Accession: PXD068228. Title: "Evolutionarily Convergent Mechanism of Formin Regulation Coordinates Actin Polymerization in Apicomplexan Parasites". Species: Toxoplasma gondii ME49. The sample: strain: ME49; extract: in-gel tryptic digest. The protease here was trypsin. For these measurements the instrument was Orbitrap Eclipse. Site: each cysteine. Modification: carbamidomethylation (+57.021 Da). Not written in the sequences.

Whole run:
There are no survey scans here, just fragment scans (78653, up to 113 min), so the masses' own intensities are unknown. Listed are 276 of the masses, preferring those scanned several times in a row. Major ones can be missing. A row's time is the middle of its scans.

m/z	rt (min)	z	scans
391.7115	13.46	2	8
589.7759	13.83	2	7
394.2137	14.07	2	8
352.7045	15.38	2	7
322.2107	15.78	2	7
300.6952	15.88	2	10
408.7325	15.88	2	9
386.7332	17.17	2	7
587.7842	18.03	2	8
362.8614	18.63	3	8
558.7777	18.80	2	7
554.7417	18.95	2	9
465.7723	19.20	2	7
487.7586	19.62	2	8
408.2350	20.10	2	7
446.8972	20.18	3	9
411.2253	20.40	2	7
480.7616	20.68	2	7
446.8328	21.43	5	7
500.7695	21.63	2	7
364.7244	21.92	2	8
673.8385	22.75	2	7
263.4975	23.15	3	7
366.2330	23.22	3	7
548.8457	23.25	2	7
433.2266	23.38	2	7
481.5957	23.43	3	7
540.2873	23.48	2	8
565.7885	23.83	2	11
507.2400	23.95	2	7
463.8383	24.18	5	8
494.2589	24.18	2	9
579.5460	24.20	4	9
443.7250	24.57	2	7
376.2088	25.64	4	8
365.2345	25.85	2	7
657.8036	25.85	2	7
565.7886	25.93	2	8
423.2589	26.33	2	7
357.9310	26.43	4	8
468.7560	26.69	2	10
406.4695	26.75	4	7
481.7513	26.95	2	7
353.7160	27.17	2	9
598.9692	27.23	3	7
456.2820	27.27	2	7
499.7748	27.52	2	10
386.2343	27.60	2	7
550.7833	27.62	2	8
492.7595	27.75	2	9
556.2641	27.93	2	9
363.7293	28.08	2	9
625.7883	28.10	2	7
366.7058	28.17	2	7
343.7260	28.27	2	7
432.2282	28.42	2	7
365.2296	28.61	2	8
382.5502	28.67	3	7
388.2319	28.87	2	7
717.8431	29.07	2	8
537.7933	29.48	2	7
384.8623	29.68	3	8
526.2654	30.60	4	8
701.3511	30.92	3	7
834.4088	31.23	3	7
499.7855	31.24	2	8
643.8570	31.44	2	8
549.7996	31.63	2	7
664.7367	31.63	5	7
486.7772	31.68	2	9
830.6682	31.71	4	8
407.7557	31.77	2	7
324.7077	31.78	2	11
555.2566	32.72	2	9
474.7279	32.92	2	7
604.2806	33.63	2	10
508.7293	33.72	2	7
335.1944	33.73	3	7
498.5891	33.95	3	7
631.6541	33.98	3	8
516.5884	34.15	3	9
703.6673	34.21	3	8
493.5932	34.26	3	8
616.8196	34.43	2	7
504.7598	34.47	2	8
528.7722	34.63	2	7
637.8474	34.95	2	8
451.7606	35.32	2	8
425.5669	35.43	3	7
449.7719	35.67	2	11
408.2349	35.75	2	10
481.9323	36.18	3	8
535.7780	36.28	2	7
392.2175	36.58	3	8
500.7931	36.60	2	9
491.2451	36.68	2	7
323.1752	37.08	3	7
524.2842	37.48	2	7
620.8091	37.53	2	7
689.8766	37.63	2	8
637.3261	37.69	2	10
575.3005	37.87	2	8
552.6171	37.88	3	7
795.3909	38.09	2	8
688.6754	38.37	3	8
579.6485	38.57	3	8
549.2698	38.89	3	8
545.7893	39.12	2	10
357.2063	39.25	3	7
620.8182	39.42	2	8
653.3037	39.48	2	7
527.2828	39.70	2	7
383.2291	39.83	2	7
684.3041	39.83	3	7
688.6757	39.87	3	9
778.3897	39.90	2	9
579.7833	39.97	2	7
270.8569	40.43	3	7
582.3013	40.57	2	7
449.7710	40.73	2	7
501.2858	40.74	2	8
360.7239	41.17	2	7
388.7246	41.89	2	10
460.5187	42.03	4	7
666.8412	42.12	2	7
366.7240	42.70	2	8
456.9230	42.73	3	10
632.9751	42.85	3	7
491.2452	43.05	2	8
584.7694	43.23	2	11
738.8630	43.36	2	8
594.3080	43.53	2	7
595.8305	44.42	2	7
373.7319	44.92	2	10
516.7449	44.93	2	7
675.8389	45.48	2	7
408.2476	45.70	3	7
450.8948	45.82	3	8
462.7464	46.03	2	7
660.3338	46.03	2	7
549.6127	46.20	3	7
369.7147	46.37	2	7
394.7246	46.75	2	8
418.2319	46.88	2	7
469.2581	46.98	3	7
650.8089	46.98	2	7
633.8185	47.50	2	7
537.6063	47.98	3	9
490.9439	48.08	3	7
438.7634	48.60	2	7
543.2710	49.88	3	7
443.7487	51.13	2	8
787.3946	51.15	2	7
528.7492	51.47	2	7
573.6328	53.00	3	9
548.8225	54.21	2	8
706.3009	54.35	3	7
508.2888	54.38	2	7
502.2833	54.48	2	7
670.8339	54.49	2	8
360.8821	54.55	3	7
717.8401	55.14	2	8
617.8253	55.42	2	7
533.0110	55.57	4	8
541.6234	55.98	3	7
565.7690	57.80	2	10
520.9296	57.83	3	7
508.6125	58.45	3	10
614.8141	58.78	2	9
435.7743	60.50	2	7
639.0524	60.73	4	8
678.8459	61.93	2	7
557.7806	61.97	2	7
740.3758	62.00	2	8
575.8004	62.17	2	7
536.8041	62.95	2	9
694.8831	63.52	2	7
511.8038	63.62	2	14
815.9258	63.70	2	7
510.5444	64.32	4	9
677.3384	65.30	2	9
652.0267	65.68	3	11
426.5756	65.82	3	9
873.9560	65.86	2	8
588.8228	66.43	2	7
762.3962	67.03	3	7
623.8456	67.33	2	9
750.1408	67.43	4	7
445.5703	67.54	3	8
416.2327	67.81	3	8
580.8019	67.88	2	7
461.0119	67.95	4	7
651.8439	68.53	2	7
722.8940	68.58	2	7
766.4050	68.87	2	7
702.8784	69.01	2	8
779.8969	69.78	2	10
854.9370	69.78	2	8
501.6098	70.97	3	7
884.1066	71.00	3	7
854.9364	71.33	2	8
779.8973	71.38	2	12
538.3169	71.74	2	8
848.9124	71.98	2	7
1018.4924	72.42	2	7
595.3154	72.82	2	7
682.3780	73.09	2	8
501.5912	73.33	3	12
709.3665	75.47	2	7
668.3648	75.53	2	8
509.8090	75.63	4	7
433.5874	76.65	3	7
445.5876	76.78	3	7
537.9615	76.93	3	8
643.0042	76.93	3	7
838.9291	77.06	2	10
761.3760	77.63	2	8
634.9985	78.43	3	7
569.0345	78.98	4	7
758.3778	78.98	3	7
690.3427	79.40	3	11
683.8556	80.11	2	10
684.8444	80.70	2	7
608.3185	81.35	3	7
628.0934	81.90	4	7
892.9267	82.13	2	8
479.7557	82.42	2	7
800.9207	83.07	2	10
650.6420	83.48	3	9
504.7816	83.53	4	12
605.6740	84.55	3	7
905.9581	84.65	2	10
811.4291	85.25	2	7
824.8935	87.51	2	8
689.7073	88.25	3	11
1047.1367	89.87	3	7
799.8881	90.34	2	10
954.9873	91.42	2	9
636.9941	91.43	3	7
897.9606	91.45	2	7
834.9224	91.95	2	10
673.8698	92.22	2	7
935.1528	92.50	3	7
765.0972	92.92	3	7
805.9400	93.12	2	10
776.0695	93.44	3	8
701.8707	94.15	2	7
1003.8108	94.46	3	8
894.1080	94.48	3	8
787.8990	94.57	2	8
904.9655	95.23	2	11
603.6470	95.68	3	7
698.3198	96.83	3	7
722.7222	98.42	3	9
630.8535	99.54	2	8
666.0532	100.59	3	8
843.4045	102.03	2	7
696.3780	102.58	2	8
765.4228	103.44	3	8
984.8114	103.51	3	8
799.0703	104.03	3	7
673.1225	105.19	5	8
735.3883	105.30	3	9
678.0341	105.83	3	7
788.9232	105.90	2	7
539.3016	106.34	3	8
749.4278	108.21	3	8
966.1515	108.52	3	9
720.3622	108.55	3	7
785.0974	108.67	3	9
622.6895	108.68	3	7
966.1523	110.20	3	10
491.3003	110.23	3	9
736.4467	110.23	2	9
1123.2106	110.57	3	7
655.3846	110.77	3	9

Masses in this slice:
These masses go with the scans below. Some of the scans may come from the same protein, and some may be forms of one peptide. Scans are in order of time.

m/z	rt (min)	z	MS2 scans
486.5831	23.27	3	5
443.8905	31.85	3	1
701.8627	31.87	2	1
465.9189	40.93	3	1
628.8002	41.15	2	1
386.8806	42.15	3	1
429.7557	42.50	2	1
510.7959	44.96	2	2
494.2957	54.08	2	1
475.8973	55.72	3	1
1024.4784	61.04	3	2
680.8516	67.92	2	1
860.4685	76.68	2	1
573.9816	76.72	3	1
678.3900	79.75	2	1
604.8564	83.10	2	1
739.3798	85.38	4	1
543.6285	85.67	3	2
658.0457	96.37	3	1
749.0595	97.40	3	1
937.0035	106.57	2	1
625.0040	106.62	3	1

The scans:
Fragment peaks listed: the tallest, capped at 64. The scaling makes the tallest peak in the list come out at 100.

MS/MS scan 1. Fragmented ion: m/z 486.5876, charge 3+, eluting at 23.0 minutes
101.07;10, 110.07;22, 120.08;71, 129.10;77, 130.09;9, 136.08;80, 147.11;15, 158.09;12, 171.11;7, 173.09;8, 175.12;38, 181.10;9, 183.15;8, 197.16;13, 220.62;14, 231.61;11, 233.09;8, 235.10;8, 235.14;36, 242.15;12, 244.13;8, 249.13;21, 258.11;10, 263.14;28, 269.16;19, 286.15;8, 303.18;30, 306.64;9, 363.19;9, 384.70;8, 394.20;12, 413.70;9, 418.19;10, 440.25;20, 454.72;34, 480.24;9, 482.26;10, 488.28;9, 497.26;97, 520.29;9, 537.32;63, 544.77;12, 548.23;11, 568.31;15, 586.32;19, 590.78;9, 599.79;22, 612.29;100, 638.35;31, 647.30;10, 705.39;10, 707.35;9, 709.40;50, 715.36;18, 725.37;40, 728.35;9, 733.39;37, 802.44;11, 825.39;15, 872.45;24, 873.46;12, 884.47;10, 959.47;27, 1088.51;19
Fragment ions:
| m/z | ion |
|---|---|
| 175.12 | y1 |
| 303.18 | y2 |
| 220.62 | y3(2+) |
| 497.26 | y4 |
| 249.13 | y4(2+) |
| 612.29 | y5 |
| 306.64 | y5(2+) |
| 725.37 | y6 |
| 363.19 | y6(2+) |
| 872.45 | y7 |
| 959.47 | y8 |
| 480.24 | y8(2+) |
| 1088.51 | y9 |
| 586.32 | b5 |
| 733.39 | b6 |
| 158.09 | y1-17 |
| 286.15 | y2-17 |
| 707.35 | y6-18 |
| 599.79 | y10-18(2+) |
| 482.26 | b4-17 |
| 568.31 | b5-18 |
| 705.39 | a6 |
| 242.15 | LQ internal |
| 258.11 | QE internal |
| 101.07 | immonium Q |
| 110.07 | immonium H |
| 120.08 | immonium F |
Peptide matches:
  KLQESFLDGHQR (confident)
From: Dynein heavy chain, cytoplasmic (TGME49_294550, S8FCG7)

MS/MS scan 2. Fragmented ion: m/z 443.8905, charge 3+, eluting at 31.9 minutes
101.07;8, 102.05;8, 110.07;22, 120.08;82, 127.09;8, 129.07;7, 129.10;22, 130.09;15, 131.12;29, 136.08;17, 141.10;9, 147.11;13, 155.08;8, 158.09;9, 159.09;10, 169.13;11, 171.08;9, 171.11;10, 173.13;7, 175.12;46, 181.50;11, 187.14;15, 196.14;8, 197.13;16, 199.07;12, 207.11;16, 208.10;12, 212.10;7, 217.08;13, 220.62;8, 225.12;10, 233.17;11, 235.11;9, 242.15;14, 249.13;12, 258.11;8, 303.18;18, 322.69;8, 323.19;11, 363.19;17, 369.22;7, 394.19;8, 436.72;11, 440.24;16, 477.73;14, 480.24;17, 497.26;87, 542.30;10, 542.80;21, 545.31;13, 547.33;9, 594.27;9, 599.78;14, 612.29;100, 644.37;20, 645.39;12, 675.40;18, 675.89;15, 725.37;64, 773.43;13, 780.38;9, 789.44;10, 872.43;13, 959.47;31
Compared with scan 1, this peptide measures about 128.09 Da lighter. The peaks in common include scan 1's y4, y4(2+), y5, y6, y6(2+), y7, y8 and y8(2+).
Fragment ions:
| m/z | ion |
|---|---|
| 175.12 | y1 |
| 303.18 | y2 |
| 440.24 | y3 |
| 220.62 | y3(2+) |
| 497.26 | y4 |
| 249.13 | y4(2+) |
| 612.29 | y5 |
| 725.37 | y6 |
| 363.19 | y6(2+) |
| 872.43 | y7 |
| 436.72 | y7(2+) |
| 959.47 | y8 |
| 480.24 | y8(2+) |
| 242.15 | b2 |
| 158.09 | y1-17 |
| 594.27 | y5-18 |
| 599.78 | y10-18(2+) |
| 225.12 | b2-17 |
| 199.07 | ES-18 internal |
| 207.11 | SF-28 internal |
| 217.08 | ES internal |
| 235.11 | SF internal |
| 258.11 | QE internal |
| 101.07 | immonium Q |
| 102.05 | immonium E |
| 110.07 | immonium H |
| 120.08 | immonium F |
Peptide matches:
  LQESFLDGHQR (confident)
From: Dynein heavy chain, cytoplasmic (TGME49_294550, S8FCG7)

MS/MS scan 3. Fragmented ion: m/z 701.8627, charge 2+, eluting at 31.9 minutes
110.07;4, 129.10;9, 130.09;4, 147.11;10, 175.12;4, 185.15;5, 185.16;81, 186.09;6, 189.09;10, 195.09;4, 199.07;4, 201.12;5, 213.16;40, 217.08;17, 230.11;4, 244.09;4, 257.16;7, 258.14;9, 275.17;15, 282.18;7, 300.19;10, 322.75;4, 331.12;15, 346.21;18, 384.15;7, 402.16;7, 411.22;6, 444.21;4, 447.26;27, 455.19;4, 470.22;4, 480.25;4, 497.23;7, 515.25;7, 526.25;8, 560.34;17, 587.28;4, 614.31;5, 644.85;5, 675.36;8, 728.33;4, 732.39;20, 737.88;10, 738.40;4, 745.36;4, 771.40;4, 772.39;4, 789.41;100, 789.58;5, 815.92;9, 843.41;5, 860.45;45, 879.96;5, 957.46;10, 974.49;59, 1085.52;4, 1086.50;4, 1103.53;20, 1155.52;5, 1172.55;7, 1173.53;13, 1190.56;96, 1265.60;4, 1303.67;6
Fragment ions:
| m/z | ion |
|---|---|
| 147.11 | y1 |
| 275.17 | y2 |
| 346.21 | y3 |
| 447.26 | y4 |
| 560.34 | y5 |
| 675.36 | y6 |
| 732.39 | y7 |
| 789.41 | y8 |
| 860.45 | y9 |
| 974.49 | y10 |
| 1103.53 | y11 |
| 1190.56 | y12 |
| 213.16 | b2 |
| 300.19 | b3 |
| 614.31 | b6 |
| 129.10 | y1-18 |
| 130.09 | y1-17 |
| 257.16 | y2-18 |
| 258.14 | y2-17 |
| 771.40 | y8-18 |
| 772.39 | y8-17 |
| 957.46 | y10-17 |
| 1085.52 | y11-18 |
| 1086.50 | y11-17 |
| 1172.55 | y12-18 |
| 1173.53 | y12-17 |
| 587.28 | y12-17(2+) |
| 282.18 | b3-18 |
| 411.22 | b4-18 |
| 526.25 | b5-17 |
| 185.16 | a2 |
| 186.09 | NA internal |
| 189.09 | SE-28 internal |
| 199.07 | SE-18 internal |
| 201.12 | LS internal |
| 217.08 | SE internal |
| 244.09 | EN internal |
| 331.12 | SEN internal |
| 402.16 | SENA internal |
| 444.21 | LSEN internal |
Peptide matches:
  VLSENAGGDLTAQK (confident)
From: Dynein heavy chain, cytoplasmic (TGME49_294550, S8FCG7)

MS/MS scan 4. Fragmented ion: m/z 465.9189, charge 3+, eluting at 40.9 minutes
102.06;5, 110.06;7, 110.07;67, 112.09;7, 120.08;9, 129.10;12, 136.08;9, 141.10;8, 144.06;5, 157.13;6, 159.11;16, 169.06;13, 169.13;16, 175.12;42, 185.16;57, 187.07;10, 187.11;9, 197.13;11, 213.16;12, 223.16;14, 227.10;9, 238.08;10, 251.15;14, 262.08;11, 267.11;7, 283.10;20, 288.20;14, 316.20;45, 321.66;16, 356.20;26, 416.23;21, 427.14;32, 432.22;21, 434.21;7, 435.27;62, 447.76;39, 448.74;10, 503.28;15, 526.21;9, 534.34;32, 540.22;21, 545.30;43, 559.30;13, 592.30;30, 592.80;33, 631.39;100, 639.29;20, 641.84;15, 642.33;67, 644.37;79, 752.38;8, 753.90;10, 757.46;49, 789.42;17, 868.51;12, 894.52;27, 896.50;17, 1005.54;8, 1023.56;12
Fragment ions:
| m/z | ion |
|---|---|
| 175.12 | y1 |
| 432.22 | y3 |
| 545.30 | y4 |
| 644.37 | y5 |
| 757.46 | y6 |
| 894.52 | y7 |
| 447.76 | y7(2+) |
| 1023.56 | y8 |
| 592.30 | y9(2+) |
| 641.84 | y10(2+) |
| 213.16 | b2 |
| 639.29 | b5 |
| 752.38 | b6 |
| 503.28 | y8-18(2+) |
| 185.16 | a2 |
| 223.16 | HL-28 internal |
| 251.15 | HL internal |
| 267.11 | EH internal |
| 427.14 | CEH internal |
| 526.21 | VCEH internal |
| 540.22 | CEHL internal |
| 102.06 | immonium E |
| 110.07 | immonium H |
| 112.09 | immonium R-17 |
| 592.80 | y9(2+) isotope |
Peptide matches:
  LVCEHLVIQER (confident)
From: Dynein heavy chain, cytoplasmic (TGME49_294550, S8FCG7)

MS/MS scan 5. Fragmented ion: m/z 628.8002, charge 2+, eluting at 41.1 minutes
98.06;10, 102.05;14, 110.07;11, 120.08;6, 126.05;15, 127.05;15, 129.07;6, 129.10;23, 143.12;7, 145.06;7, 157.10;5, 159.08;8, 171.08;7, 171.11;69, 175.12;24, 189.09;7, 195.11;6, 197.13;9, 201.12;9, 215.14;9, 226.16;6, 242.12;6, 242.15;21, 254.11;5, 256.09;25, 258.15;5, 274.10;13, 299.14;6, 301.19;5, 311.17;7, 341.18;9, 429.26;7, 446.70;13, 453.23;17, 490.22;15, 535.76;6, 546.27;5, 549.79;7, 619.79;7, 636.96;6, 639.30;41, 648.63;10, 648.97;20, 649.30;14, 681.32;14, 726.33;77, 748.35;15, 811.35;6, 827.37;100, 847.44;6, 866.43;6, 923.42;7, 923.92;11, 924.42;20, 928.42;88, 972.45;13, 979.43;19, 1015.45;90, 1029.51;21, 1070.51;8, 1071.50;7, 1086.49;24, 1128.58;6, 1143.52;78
Fragment ions:
| m/z | ion |
|---|---|
| 175.12 | y1 |
| 453.23 | y3 |
| 639.30 | y5 |
| 726.33 | y6 |
| 827.37 | y7 |
| 928.42 | y8 |
| 1015.45 | y9 |
| 1086.49 | y10 |
| 1143.52 | y11 |
| 171.11 | b2 |
| 242.15 | b3 |
| 311.17 | b4-18 |
| 143.12 | a2 |
| 619.79 | prec-18(2+) |
| 127.05 | SG-18 internal |
| 129.07 | GA internal |
| 145.06 | SG internal |
| 159.08 | AS internal |
| 171.08 | ST-18 internal |
| 189.09 | ST internal |
| 256.09 | SGE-18 internal |
| 274.10 | SGE internal |
| 102.05 | immonium E |
| 120.08 | immonium F |
Peptide matches:
  LGASTTSGEMFR (confident)
From: Dynein heavy chain, cytoplasmic (TGME49_294550, S8FCG7)

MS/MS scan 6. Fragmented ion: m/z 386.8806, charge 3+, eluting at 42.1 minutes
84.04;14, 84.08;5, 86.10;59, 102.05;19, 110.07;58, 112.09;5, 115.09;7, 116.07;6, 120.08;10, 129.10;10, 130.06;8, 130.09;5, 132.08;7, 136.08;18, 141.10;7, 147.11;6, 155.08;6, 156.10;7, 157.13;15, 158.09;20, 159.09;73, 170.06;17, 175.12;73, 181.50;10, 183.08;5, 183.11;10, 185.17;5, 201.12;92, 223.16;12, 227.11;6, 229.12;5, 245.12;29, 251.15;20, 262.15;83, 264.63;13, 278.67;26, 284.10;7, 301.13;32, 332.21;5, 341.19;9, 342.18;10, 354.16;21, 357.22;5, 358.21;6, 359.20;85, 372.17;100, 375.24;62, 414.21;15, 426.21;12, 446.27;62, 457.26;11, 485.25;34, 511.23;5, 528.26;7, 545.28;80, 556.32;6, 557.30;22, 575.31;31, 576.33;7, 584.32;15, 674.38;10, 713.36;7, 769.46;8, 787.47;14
Fragment ions:
| m/z | ion |
|---|---|
| 175.12 | y1 |
| 262.15 | y2 |
| 375.24 | y3 |
| 446.27 | y4 |
| 575.31 | y5 |
| 674.38 | y6 |
| 787.47 | y7 |
| 372.17 | b3 |
| 485.25 | b4 |
| 584.32 | b5 |
| 713.36 | b6 |
| 158.09 | y1-17 |
| 245.12 | y2-17 |
| 357.22 | y3-18 |
| 358.21 | y3-17 |
| 557.30 | y5-18 |
| 769.46 | y7-18 |
| 354.16 | b3-18 |
| 457.26 | a4 |
| 556.32 | a5 |
| 183.11 | LS-18 internal |
| 201.12 | LS internal |
| 223.16 | HL-28 internal |
| 229.12 | VE internal |
| 251.15 | HL internal |
| 301.13 | YH internal |
| 414.21 | YHL internal |
| 84.04 | immonium E-18 |
| 86.10 | immonium L/I |
| 102.05 | immonium E |
| 110.07 | immonium H |
| 112.09 | immonium R-17 |
| 136.08 | immonium Y |
Peptide matches:
  AYHLVEALSR (confident)
From: Dynein heavy chain, cytoplasmic (TGME49_294550, S8FCG7)

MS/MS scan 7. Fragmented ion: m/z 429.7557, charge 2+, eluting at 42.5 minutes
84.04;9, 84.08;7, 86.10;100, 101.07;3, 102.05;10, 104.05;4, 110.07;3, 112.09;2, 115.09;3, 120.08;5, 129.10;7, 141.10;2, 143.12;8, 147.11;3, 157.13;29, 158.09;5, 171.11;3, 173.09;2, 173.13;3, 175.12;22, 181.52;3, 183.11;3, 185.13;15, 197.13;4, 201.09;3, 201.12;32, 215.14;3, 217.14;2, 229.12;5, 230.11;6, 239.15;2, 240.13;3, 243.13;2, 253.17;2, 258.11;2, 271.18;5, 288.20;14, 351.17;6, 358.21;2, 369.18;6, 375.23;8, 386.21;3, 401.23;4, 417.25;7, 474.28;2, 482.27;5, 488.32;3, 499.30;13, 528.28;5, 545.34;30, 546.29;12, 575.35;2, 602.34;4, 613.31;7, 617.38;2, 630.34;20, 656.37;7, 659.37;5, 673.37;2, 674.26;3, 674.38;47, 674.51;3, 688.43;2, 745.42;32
Fragment ions:
| m/z | ion |
|---|---|
| 175.12 | y1 |
| 288.20 | y2 |
| 375.23 | y3 |
| 488.32 | y4 |
| 545.34 | y5 |
| 674.38 | y6 |
| 745.42 | y7 |
| 185.13 | b2 |
| 158.09 | y1-17 |
| 271.18 | y2-17 |
| 358.21 | y3-17 |
| 656.37 | y6-18 |
| 157.13 | a2 |
| 143.12 | GL-28 internal |
| 171.11 | GL internal |
| 173.09 | AE-28 internal |
| 173.13 | LS-28 internal |
| 183.11 | LS-18 internal |
| 201.09 | AE internal |
| 201.12 | LS internal |
| 258.11 | AEG internal |
| 84.04 | immonium E-18 |
| 86.10 | immonium L/I |
| 102.05 | immonium E |
| 112.09 | immonium R-17 |
Peptide matches:
  LAEGLSLR (confident)
From: Dynein heavy chain, cytoplasmic (TGME49_294550, S8FCG7)

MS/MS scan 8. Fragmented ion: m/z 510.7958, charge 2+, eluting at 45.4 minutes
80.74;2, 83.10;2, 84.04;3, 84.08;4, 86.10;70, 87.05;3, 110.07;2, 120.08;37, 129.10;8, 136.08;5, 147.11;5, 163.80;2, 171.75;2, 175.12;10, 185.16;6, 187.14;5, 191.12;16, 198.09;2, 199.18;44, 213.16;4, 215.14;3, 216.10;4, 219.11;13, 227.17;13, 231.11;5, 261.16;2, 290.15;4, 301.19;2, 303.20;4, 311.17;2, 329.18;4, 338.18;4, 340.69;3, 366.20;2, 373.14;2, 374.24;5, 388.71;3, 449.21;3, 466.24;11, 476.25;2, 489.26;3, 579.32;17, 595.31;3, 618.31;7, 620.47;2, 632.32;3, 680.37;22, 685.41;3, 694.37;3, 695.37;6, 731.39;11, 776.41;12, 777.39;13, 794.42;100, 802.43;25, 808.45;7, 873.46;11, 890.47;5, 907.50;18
Fragment ions:
| m/z | ion |
|---|---|
| 175.12 | y1 |
| 338.18 | y2 |
| 466.24 | y3 |
| 579.32 | y4 |
| 680.37 | y5 |
| 340.69 | y5(2+) |
| 794.42 | y6 |
| 907.50 | y7 |
| 227.17 | b2 |
| 449.21 | y3-17 |
| 776.41 | y6-18 |
| 777.39 | y6-17 |
| 388.71 | y6-18(2+) |
| 890.47 | y7-17 |
| 199.18 | a2 |
| 187.14 | TL-28 internal |
| 198.09 | NT-18 internal |
| 215.14 | TL internal |
| 216.10 | NT internal |
| 311.17 | LNT-18 internal |
| 329.18 | LNT internal |
| 84.04 | immonium Q-17 |
| 86.10 | immonium L/I |
| 87.05 | immonium N |
| 136.08 | immonium Y |
Peptide matches:
  LLNTLQYR (confident)
From: Dynein heavy chain, cytoplasmic (TGME49_294550, S8FCG7)

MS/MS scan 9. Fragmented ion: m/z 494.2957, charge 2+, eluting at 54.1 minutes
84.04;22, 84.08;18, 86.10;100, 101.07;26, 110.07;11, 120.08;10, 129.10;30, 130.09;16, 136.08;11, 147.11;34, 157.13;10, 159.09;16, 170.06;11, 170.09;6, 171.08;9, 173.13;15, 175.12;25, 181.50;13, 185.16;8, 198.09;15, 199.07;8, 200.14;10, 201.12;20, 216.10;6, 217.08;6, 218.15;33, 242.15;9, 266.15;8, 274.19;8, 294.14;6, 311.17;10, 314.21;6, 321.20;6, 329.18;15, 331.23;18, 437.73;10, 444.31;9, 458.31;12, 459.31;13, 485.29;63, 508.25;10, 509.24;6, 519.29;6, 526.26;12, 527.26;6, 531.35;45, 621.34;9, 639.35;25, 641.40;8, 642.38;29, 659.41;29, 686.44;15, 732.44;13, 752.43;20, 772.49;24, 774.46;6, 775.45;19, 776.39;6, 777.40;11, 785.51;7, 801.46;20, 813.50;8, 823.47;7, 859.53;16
Fragment ions:
| m/z | ion |
|---|---|
| 147.11 | y1 |
| 218.15 | y2 |
| 331.23 | y3 |
| 444.31 | y4 |
| 531.35 | y5 |
| 659.41 | y6 |
| 772.49 | y7 |
| 859.53 | y8 |
| 216.10 | b2 |
| 329.18 | b3 |
| 129.10 | y1-18 |
| 130.09 | y1-17 |
| 200.14 | y2-18 |
| 201.12 | y2-17 |
| 314.21 | y3-17 |
| 641.40 | y6-18 |
| 642.38 | y6-17 |
| 321.20 | y6-18(2+) |
| 198.09 | b2-18 |
| 199.07 | b2-17 |
| 311.17 | b3-18 |
| 526.26 | b5-18 |
| 639.35 | b6-18 |
| 752.43 | b7-18 |
| 823.47 | b8-18 |
| 101.07 | a1 |
| 485.29 | prec-18(2+) |
| 242.15 | LQ internal |
| 84.04 | immonium Q-17 |
| 84.08 | immonium K-17 |
| 86.10 | immonium L/I |
Peptide matches:
  QSLQSLLAK (confident)
From: Dynein heavy chain, cytoplasmic (TGME49_294550, S8FCG7)

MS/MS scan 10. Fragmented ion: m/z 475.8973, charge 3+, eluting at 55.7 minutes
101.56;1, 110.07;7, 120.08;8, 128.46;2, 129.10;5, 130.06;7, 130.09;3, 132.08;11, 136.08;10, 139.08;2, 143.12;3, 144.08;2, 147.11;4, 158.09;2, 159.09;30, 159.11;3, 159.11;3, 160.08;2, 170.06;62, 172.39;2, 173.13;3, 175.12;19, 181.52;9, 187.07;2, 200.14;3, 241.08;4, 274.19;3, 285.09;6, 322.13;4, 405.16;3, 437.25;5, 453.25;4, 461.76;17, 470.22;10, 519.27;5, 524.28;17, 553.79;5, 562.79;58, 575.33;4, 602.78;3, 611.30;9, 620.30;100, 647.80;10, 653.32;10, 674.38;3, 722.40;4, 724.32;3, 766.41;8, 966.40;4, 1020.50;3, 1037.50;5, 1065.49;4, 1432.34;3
Fragment ions:
| m/z | ion |
|---|---|
| 175.12 | y1 |
| 274.19 | y2 |
| 437.25 | y3 |
| 524.28 | y4 |
| 653.32 | y5 |
| 766.41 | y6 |
| 461.76 | y7(2+) |
| 519.27 | y8(2+) |
| 562.79 | y9(2+) |
| 620.30 | y10(2+) |
| 158.09 | y1-17 |
| 453.25 | y7-17(2+) |
| 553.79 | y9-18(2+) |
| 611.30 | y10-18(2+) |
| 322.13 | b5-17(2+) |
| 470.22 | prec-17(3+) |
| 136.08 | immonium Y |
| 159.09 | immonium W |
Peptide matches:
  WDSDRLESYVR (confident)
From: Dynein heavy chain, cytoplasmic (TGME49_294550, S8FCG7)

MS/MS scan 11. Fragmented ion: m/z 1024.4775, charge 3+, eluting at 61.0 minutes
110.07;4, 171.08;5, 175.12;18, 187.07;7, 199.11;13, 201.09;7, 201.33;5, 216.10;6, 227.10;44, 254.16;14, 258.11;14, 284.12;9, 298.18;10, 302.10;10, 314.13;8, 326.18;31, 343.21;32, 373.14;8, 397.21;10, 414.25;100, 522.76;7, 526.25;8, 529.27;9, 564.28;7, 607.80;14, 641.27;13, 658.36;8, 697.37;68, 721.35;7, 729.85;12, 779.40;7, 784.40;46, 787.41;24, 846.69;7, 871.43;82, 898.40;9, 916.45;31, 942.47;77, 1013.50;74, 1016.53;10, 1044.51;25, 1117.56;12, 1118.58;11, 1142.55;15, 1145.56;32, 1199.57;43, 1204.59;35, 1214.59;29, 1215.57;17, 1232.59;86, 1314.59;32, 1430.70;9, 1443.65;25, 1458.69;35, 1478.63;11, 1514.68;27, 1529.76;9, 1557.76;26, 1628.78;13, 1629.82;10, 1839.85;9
Fragment ions:
| m/z | ion |
|---|---|
| 175.12 | y1 |
| 343.21 | y3 |
| 414.25 | y4 |
| 529.27 | y5 |
| 697.37 | y7 |
| 784.40 | y8 |
| 871.43 | y9 |
| 942.47 | y10 |
| 1013.50 | y11 |
| 1142.55 | y12 |
| 1199.57 | y13 |
| 1314.59 | y14 |
| 1443.65 | y15 |
| 1514.68 | y16 |
| 1839.85 | y19 |
| 254.16 | b2 |
| 658.36 | b6 |
| 787.41 | b7 |
| 916.45 | b8 |
| 1044.51 | b9 |
| 522.76 | b9(2+) |
| 1145.56 | b10 |
| 1232.59 | b11 |
| 1458.69 | b13 |
| 729.85 | b13(2+) |
| 1557.76 | b14 |
| 1628.78 | b15 |
| 564.28 | b10-18(2+) |
| 1214.59 | b11-18 |
| 1215.57 | b11-17 |
| 607.80 | b11-18(2+) |
| 1204.59 | a11 |
| 1430.70 | a13 |
| 1529.76 | a14 |
| 187.07 | GE internal |
| 199.11 | PE-28 internal |
| 201.09 | AE internal |
| 227.10 | PE internal |
| 258.11 | EQ internal |
| 284.12 | PAD internal |
| 302.10 | EDG internal |
| 314.13 | SPE internal |
| 526.25 | PEVAE internal |
Peptide matches:
  RPGFSLEEQTSPEVAEDGEAASSPADAPAR (confident)
From: Dynein heavy chain, cytoplasmic (TGME49_294550, S8FCG7)

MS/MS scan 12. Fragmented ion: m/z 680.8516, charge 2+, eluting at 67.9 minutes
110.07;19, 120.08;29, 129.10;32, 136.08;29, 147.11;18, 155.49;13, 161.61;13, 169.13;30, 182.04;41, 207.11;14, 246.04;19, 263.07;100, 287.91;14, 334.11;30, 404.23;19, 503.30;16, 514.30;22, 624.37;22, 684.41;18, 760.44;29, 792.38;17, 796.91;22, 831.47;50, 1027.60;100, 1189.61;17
Fragment ions:
| m/z | ion |
|---|---|
| 147.11 | y1 |
| 404.23 | y3 |
| 503.30 | y4 |
| 760.44 | y7 |
| 831.47 | y8 |
| 1027.60 | y10 |
| 514.30 | y10(2+) |
| 263.07 | b2 |
| 334.11 | b3 |
| 129.10 | y1-18 |
Peptide matches:
  DM[Oxidation]APVAGSIVWAK (confident)
From: Dynein heavy chain, cytoplasmic (TGME49_294550, S8FCG7)

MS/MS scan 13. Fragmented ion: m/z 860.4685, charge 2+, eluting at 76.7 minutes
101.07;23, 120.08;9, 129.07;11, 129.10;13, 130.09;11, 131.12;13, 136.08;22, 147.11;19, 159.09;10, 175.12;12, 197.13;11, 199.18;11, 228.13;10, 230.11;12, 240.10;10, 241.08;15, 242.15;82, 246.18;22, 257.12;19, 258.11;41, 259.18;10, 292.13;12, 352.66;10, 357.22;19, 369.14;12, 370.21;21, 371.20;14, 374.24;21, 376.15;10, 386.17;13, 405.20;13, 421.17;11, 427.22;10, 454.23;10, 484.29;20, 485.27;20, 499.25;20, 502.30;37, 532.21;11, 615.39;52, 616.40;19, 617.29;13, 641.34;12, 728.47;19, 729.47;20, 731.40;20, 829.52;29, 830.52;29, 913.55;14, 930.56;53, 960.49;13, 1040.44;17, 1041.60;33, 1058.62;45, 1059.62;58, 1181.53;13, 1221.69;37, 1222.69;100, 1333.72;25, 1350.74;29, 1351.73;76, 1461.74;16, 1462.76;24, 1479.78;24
Fragment ions:
| m/z | ion |
|---|---|
| 147.11 | y1 |
| 246.18 | y2 |
| 374.24 | y3 |
| 502.30 | y4 |
| 615.39 | y5 |
| 728.47 | y6 |
| 829.52 | y7 |
| 930.56 | y8 |
| 1058.62 | y9 |
| 1221.69 | y10 |
| 1350.74 | y11 |
| 129.07 | b2 |
| 242.15 | b3 |
| 370.21 | b4 |
| 499.25 | b5 |
| 129.10 | y1-18 |
| 130.09 | y1-17 |
| 357.22 | y3-17 |
| 484.29 | y4-18 |
| 485.27 | y4-17 |
| 913.55 | y8-17 |
| 1041.60 | y9-17 |
| 1461.74 | y12-17 |
| 101.07 | a2 |
| 228.13 | QV internal |
| 230.11 | QT internal |
| 257.12 | QQ internal |
| 258.11 | QE internal |
| 292.13 | YQ internal |
| 371.20 | IQE internal |
| 421.17 | QEY internal |
| 136.08 | immonium Y |
| 830.52 | y7 isotope |
| 1059.62 | y9 isotope |
Peptide matches:
  GAIQEYQTTLLQQVK (confident)
From: Dynein heavy chain, cytoplasmic (TGME49_294550, S8FCG7)

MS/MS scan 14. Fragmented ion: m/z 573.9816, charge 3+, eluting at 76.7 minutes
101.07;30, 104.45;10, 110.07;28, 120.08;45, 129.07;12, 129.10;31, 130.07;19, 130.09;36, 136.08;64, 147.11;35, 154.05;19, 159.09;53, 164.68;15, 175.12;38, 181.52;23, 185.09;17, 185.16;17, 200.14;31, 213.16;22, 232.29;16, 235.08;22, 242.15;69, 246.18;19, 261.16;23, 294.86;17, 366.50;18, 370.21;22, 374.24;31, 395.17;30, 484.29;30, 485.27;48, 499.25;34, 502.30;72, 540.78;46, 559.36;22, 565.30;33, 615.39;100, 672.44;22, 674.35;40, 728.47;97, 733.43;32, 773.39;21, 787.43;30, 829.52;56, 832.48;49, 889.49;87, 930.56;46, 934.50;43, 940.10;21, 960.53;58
The same neutral mass as scan 13, at another charge and at about the same time. The peaks in common include scan 13's y1, y2, y3, y4, y5, y6, y7 and y8.
Fragment ions:
| m/z | ion |
|---|---|
| 147.11 | y1 |
| 246.18 | y2 |
| 374.24 | y3 |
| 502.30 | y4 |
| 615.39 | y5 |
| 728.47 | y6 |
| 829.52 | y7 |
| 930.56 | y8 |
| 129.07 | b2 |
| 242.15 | b3 |
| 370.21 | b4 |
| 499.25 | b5 |
| 129.10 | y1-18 |
| 130.09 | y1-17 |
| 484.29 | y4-18 |
| 485.27 | y4-17 |
| 787.43 | y13-18(2+) |
| 101.07 | a2 |
| 136.08 | immonium Y |
Peptide matches:
  GAIQEYQTTLLQQVK (confident)
From: Dynein heavy chain, cytoplasmic (TGME49_294550, S8FCG7)

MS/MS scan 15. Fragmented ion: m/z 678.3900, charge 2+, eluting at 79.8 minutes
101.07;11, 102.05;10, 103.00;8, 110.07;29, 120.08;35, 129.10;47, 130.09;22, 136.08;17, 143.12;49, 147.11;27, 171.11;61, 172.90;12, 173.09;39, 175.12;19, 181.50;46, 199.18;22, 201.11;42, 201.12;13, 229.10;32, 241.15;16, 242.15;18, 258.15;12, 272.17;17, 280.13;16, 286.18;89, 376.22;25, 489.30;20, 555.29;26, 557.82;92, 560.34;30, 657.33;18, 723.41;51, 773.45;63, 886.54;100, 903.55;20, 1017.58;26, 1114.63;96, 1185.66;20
Fragment ions:
| m/z | ion |
|---|---|
| 147.11 | y1 |
| 376.22 | y3 |
| 489.30 | y4 |
| 560.34 | y5 |
| 773.45 | y7 |
| 886.54 | y8 |
| 1017.58 | y9 |
| 1114.63 | y10 |
| 557.82 | y10(2+) |
| 1185.66 | y11 |
| 171.11 | b2 |
| 242.15 | b3 |
| 129.10 | y1-18 |
| 130.09 | y1-17 |
| 258.15 | y2-17 |
| 143.12 | a2 |
| 201.11 | PM-28 internal |
| 229.10 | PM internal |
| 286.18 | ALT internal |
| 101.07 | immonium Q |
Peptide matches:
  GLAPMLNVALTQK (confident)
From: Dynein heavy chain, cytoplasmic (TGME49_294550, S8FCG7)

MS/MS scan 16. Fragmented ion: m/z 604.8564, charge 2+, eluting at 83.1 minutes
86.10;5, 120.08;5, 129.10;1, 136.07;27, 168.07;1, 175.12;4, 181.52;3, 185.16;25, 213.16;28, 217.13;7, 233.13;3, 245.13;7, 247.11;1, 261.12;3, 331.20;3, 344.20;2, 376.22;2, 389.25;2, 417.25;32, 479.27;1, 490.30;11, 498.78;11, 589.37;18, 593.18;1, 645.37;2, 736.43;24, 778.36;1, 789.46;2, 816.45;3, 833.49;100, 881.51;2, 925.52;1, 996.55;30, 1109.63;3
Fragment ions:
| m/z | ion |
|---|---|
| 175.12 | y1 |
| 389.25 | y3 |
| 490.30 | y4 |
| 589.37 | y5 |
| 736.43 | y6 |
| 833.49 | y7 |
| 417.25 | y7(2+) |
| 996.55 | y8 |
| 498.78 | y8(2+) |
| 1109.63 | y9 |
| 213.16 | b2 |
| 376.22 | b3 |
| 816.45 | y7-17 |
| 185.16 | a2 |
| 217.13 | PF-28 internal |
| 233.13 | YP-28 internal |
| 245.13 | PF internal |
| 261.12 | YP internal |
| 344.20 | PFV internal |
| 86.10 | immonium L/I |
| 120.08 | immonium F |
| 136.07 | immonium Y |
Peptide matches:
  VLYPFVTTLR (confident)
From: Dynein heavy chain, cytoplasmic (TGME49_294550, S8FCG7)

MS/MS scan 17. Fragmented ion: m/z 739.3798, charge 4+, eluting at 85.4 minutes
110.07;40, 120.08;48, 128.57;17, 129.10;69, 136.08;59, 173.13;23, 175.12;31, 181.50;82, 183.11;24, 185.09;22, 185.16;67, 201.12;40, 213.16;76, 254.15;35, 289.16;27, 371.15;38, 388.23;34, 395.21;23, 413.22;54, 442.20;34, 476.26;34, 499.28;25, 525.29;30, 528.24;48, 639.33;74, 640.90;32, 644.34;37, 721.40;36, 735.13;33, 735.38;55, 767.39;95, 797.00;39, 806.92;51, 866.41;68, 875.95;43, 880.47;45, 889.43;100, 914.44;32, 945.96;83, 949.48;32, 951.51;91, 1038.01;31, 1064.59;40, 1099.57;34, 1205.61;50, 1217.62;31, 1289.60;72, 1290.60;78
Fragment ions:
| m/z | ion |
|---|---|
| 175.12 | y1 |
| 289.16 | y2 |
| 388.23 | y3 |
| 525.29 | y4 |
| 639.33 | y5 |
| 767.39 | y6 |
| 880.47 | y7 |
| 951.51 | y8 |
| 476.26 | y8(2+) |
| 1064.59 | y9 |
| 806.92 | y14(2+) |
| 1099.57 | y19(2+) |
| 644.34 | b6 |
| 1205.61 | b11 |
| 889.43 | b16(2+) |
| 945.96 | b17(2+) |
| 1038.01 | b19(2+) |
| 183.11 | b2-17 |
| 735.13 | prec-17(4+) |
| 173.13 | TV-28 internal |
| 201.12 | TV internal |
| 110.07 | immonium H |
| 136.08 | immonium Y |
| 735.38 | prec-17(4+) isotope |
Peptide matches:
  KATVEDLGDYLHNTGYLIALQNHVNR (probable)
From: Dynein heavy chain, cytoplasmic (TGME49_294550, S8FCG7)

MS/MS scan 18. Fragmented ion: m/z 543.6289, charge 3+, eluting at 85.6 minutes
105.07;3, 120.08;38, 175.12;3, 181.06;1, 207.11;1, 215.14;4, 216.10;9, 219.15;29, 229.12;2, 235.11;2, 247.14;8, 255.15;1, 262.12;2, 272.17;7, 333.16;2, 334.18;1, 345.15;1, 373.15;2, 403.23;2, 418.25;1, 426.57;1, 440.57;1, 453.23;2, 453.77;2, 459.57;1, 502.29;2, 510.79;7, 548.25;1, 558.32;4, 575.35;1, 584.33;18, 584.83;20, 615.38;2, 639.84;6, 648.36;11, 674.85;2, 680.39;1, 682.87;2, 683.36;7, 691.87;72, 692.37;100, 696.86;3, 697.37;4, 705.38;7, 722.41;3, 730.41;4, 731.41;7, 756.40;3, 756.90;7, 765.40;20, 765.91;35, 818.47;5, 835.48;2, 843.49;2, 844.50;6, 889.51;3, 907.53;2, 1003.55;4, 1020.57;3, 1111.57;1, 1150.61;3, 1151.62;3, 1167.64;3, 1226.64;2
Fragment ions:
| m/z | ion |
|---|---|
| 175.12 | y1 |
| 272.17 | y2 |
| 575.35 | y4 |
| 722.41 | y5 |
| 835.48 | y6 |
| 418.25 | y6(2+) |
| 453.77 | y7(2+) |
| 1020.57 | y8 |
| 510.79 | y8(2+) |
| 1167.64 | y9 |
| 584.33 | y9(2+) |
| 648.36 | y10(2+) |
| 691.87 | y11(2+) |
| 765.40 | y12(2+) |
| 247.14 | b2 |
| 334.18 | b3 |
| 255.15 | y2-17 |
| 558.32 | y4-17 |
| 705.38 | y5-17 |
| 818.47 | y6-17 |
| 889.51 | y7-17 |
| 1003.55 | y8-17 |
| 1150.61 | y9-17 |
| 639.84 | y10-17(2+) |
| 682.87 | y11-18(2+) |
| 683.36 | y11-17(2+) |
| 756.40 | y12-18(2+) |
| 756.90 | y12-17(2+) |
| 219.15 | a2 |
| 207.11 | FS-28 internal |
| 216.10 | SQ internal |
| 235.11 | FS internal |
| 262.12 | FN internal |
| 333.16 | FNA internal |
| 120.08 | immonium F |
| 584.83 | y9(2+) isotope |
| 692.37 | y11(2+) isotope |
| 765.91 | y12(2+) isotope |
Peptide matches:
  VFSQFNALFFRPR (confident)
From: Dynein heavy chain, cytoplasmic (TGME49_294550, S8FCG7)

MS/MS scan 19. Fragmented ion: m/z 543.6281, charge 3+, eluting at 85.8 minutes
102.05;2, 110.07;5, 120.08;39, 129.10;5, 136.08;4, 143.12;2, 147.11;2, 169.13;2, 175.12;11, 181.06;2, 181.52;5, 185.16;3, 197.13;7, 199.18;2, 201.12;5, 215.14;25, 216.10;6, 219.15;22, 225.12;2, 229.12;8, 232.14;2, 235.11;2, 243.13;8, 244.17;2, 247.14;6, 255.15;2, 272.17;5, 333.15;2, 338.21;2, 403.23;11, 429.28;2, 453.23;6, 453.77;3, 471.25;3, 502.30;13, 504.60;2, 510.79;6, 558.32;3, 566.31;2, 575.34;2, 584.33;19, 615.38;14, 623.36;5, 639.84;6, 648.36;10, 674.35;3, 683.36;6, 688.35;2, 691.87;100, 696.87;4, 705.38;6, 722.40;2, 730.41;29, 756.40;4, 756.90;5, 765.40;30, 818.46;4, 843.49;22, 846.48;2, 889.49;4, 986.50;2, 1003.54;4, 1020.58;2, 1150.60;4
Same precursor as scan 18 and at about the same time. Shared peaks include scan 18's y5, y7(2+), y8, y8(2+), y9(2+), y10(2+), y11(2+) and y12(2+).
Fragment ions:
| m/z | ion |
|---|---|
| 175.12 | y1 |
| 272.17 | y2 |
| 575.34 | y4 |
| 722.40 | y5 |
| 453.77 | y7(2+) |
| 1020.58 | y8 |
| 510.79 | y8(2+) |
| 584.33 | y9(2+) |
| 648.36 | y10(2+) |
| 691.87 | y11(2+) |
| 765.40 | y12(2+) |
| 247.14 | b2 |
| 255.15 | y2-17 |
| 558.32 | y4-17 |
| 705.38 | y5-17 |
| 818.46 | y6-17 |
| 889.49 | y7-17 |
| 1003.54 | y8-17 |
| 639.84 | y10-17(2+) |
| 683.36 | y11-17(2+) |
| 756.40 | y12-18(2+) |
| 756.90 | y12-17(2+) |
| 219.15 | a2 |
| 216.10 | SQ internal |
| 235.11 | FS internal |
| 333.15 | FNA internal |
| 120.08 | immonium F |
Peptide matches:
  VFSQFNALFFRPR (confident)
From: Dynein heavy chain, cytoplasmic (TGME49_294550, S8FCG7)

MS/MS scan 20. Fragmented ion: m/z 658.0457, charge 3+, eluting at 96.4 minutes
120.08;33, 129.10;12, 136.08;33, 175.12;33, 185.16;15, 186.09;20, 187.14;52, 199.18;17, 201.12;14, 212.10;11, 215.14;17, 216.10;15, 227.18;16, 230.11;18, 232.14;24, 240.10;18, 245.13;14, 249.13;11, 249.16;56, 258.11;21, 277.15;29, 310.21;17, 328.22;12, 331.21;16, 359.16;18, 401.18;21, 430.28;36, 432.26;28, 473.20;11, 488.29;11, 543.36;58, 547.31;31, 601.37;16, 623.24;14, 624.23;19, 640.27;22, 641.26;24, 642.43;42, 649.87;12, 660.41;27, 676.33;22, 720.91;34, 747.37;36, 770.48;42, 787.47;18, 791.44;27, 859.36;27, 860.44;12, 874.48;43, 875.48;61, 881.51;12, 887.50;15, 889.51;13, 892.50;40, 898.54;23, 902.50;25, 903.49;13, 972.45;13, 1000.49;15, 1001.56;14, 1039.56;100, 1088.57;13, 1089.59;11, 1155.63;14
Fragment ions:
| m/z | ion |
|---|---|
| 175.12 | y1 |
| 232.14 | y2 |
| 331.21 | y3 |
| 430.28 | y4 |
| 543.36 | y5 |
| 642.43 | y6 |
| 770.48 | y7 |
| 898.54 | y8 |
| 1155.63 | y10 |
| 215.14 | b2 |
| 881.51 | y8-17 |
| 187.14 | a2 |
| 120.08 | immonium F |
Peptide matches:
  TLQTFLIEQQQVLVVGR (confident)
From: Dynein heavy chain, cytoplasmic (TGME49_294550, S8FCG7)

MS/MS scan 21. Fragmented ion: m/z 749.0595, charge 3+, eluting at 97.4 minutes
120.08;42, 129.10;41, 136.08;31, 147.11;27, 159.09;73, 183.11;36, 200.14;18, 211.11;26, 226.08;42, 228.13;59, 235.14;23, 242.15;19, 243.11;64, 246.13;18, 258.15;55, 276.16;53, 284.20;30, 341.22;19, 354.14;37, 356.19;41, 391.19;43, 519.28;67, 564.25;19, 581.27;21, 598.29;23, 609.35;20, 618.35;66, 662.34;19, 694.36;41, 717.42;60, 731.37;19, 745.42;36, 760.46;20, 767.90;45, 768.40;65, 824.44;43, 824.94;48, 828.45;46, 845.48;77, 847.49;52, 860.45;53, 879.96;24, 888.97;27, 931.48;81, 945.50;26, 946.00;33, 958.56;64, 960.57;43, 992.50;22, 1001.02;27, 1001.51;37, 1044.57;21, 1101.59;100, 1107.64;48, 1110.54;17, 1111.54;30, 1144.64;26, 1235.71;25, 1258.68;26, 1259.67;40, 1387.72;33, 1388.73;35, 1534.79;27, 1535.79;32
Fragment ions:
| m/z | ion |
|---|---|
| 147.11 | y1 |
| 276.16 | y2 |
| 391.19 | y3 |
| 519.28 | y4 |
| 618.35 | y5 |
| 717.42 | y6 |
| 845.48 | y7 |
| 958.56 | y8 |
| 1144.64 | y9 |
| 1258.68 | y10 |
| 1387.72 | y11 |
| 1534.79 | y12 |
| 767.90 | y12(2+) |
| 824.44 | y13(2+) |
| 945.50 | y15(2+) |
| 228.13 | b2 |
| 356.19 | b3 |
| 598.29 | b5 |
| 129.10 | y1-18 |
| 258.15 | y2-18 |
| 828.45 | y7-17 |
| 879.96 | y14-17(2+) |
| 1001.02 | y16-17(2+) |
| 211.11 | b2-17 |
| 581.27 | b5-17 |
| 200.14 | a2 |
| 242.15 | QL internal |
| 243.11 | NQ internal |
| 341.22 | LQV internal |
| 120.08 | immonium F |
| 159.09 | immonium W |
| 768.40 | y12(2+) isotope |
| 824.94 | y13(2+) isotope |
| 946.00 | y15(2+) isotope |
| 1001.51 | y16-17(2+) isotope |
| 1259.67 | y10 isotope |
| 1388.73 | y11 isotope |
| 1535.79 | y12 isotope |
Peptide matches:
  LNQNQLFENWLQVVKDEK (confident)
From: Dynein heavy chain, cytoplasmic (TGME49_294550, S8FCG7)

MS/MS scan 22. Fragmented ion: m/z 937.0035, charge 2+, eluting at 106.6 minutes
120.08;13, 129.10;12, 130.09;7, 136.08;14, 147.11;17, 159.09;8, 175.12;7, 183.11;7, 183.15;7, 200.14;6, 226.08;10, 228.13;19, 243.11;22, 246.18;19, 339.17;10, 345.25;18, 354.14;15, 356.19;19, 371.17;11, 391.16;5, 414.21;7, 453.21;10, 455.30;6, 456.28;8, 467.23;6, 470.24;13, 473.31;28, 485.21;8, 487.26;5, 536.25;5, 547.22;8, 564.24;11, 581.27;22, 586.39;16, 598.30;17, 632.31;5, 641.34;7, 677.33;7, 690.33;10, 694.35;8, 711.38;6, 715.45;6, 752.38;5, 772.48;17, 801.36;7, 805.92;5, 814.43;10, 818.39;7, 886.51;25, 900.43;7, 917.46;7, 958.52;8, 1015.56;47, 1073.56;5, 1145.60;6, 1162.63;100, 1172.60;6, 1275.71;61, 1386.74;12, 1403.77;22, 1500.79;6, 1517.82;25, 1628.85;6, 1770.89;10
Compared with scan 21, this peptide measures about 372.16 Da lighter. Shared peaks include that scan's b2, b3, b5 and y1. Shifted by that mass: that scan's y5 to 246.18 (y2 here), y6 to 345.25 (y3 here), y7 to 473.31 (y4 here), y8 to 586.39 (y5 here), y9 to 772.48 (y6 here).
Fragment ions:
| m/z | ion |
|---|---|
| 147.11 | y1 |
| 246.18 | y2 |
| 345.25 | y3 |
| 473.31 | y4 |
| 586.39 | y5 |
| 772.48 | y6 |
| 886.51 | y7 |
| 1015.56 | y8 |
| 1162.63 | y9 |
| 1275.71 | y10 |
| 1403.77 | y11 |
| 1517.82 | y12 |
| 228.13 | b2 |
| 356.19 | b3 |
| 470.24 | b4 |
| 598.30 | b5 |
| 711.38 | b6 |
| 129.10 | y1-18 |
| 130.09 | y1-17 |
| 455.30 | y4-18 |
| 456.28 | y4-17 |
| 1145.60 | y9-17 |
| 1386.74 | y11-17 |
| 1500.79 | y12-17 |
| 1628.85 | y13-17 |
| 814.43 | y13-18(2+) |
| 339.17 | b3-17 |
| 453.21 | b4-17 |
| 581.27 | b5-17 |
| 694.35 | b6-17 |
| 200.14 | a2 |
| 243.11 | NQ internal |
| 371.17 | QNQ internal |
| 391.16 | FEN internal |
| 414.21 | NWL internal |
| 485.21 | NQNQ internal |
| 120.08 | immonium F |
| 159.09 | immonium W |
Peptide matches:
  LNQNQLFENWLQVVK (confident)
From: Dynein heavy chain, cytoplasmic (TGME49_294550, S8FCG7)

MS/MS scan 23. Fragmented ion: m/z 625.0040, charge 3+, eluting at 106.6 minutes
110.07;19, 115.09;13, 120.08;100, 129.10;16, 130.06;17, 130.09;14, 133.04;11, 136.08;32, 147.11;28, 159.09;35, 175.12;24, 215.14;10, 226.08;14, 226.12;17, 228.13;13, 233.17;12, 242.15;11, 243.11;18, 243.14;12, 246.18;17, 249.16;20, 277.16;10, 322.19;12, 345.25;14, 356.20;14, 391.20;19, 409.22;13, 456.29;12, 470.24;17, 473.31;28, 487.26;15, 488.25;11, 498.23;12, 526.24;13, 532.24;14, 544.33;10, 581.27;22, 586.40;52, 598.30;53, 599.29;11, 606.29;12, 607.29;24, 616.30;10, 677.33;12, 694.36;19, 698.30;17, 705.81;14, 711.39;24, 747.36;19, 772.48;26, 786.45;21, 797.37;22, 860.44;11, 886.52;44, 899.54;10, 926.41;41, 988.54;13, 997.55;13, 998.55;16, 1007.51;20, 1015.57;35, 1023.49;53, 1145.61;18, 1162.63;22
The same neutral mass as scan 22, at another charge and at about the same time. Shared peaks include that scan's y2, y3, y4, y5, y6, y7, y8 and y9.
Fragment ions:
| m/z | ion |
|---|---|
| 147.11 | y1 |
| 246.18 | y2 |
| 345.25 | y3 |
| 473.31 | y4 |
| 586.40 | y5 |
| 772.48 | y6 |
| 886.52 | y7 |
| 1015.57 | y8 |
| 1162.63 | y9 |
| 228.13 | b2 |
| 356.20 | b3 |
| 470.24 | b4 |
| 598.30 | b5 |
| 711.39 | b6 |
| 129.10 | y1-18 |
| 130.09 | y1-17 |
| 456.29 | y4-17 |
| 997.55 | y8-18 |
| 998.55 | y8-17 |
| 1145.61 | y9-17 |
| 581.27 | b5-17 |
| 694.36 | b6-17 |
| 242.15 | QL internal |
| 243.11 | NQ internal |
| 120.08 | immonium F |
| 159.09 | immonium W |
Peptide matches:
  LNQNQLFENWLQVVK (confident)
From: Dynein heavy chain, cytoplasmic (TGME49_294550, S8FCG7)

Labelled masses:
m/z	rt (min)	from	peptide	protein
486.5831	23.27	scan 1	KLQESFLDGHQR	Dynein heavy chain, cytoplasmic (S8FCG7)
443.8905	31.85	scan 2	LQESFLDGHQR	Dynein heavy chain, cytoplasmic (S8FCG7)
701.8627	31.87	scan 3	VLSENAGGDLTAQK	Dynein heavy chain, cytoplasmic (S8FCG7)
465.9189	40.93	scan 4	LVCEHLVIQER	Dynein heavy chain, cytoplasmic (S8FCG7)
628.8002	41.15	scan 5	LGASTTSGEMFR	Dynein heavy chain, cytoplasmic (S8FCG7)
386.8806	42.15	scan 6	AYHLVEALSR	Dynein heavy chain, cytoplasmic (S8FCG7)
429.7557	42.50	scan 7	LAEGLSLR	Dynein heavy chain, cytoplasmic (S8FCG7)
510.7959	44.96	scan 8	LLNTLQYR	Dynein heavy chain, cytoplasmic (S8FCG7)
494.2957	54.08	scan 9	QSLQSLLAK	Dynein heavy chain, cytoplasmic (S8FCG7)
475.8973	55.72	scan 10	WDSDRLESYVR	Dynein heavy chain, cytoplasmic (S8FCG7)
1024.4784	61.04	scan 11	RPGFSLEEQTSPEVAEDGEAASSPADAPAR	Dynein heavy chain, cytoplasmic (S8FCG7)
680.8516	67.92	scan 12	DM[Oxidation]APVAGSIVWAK	Dynein heavy chain, cytoplasmic (S8FCG7)
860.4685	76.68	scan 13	GAIQEYQTTLLQQVK	Dynein heavy chain, cytoplasmic (S8FCG7)
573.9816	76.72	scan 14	GAIQEYQTTLLQQVK	Dynein heavy chain, cytoplasmic (S8FCG7)
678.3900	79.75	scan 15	GLAPMLNVALTQK	Dynein heavy chain, cytoplasmic (S8FCG7)
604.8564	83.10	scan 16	VLYPFVTTLR	Dynein heavy chain, cytoplasmic (S8FCG7)
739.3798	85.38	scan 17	KATVEDLGDYLHNTGYLIALQNHVNR	Dynein heavy chain, cytoplasmic (S8FCG7)
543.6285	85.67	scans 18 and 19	VFSQFNALFFRPR	Dynein heavy chain, cytoplasmic (S8FCG7)
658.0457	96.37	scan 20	TLQTFLIEQQQVLVVGR	Dynein heavy chain, cytoplasmic (S8FCG7)
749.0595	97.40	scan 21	LNQNQLFENWLQVVKDEK	Dynein heavy chain, cytoplasmic (S8FCG7)
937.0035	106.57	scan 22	LNQNQLFENWLQVVK	Dynein heavy chain, cytoplasmic (S8FCG7)
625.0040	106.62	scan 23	LNQNQLFENWLQVVK	Dynein heavy chain, cytoplasmic (S8FCG7)

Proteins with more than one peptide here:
- Scans 1, 2, 3, 4, 5, 6, 7, 8, 9, 10, 11, 12, 13, 14, 15, 16, 17, 18, 19, 20, 21, 22 and 23: 20 peptides of Dynein heavy chain, cytoplasmic (TGME49_294550, S8FCG7). These scans cover residues 25-33, 38-54, 117-146, 179-191, 277-302, 429-438, 503-513, 534-547, 598-622, 625-639, 644-655, 666-678, 719-736, 774-781, 795-804 and 853-871 of its 4974 residues.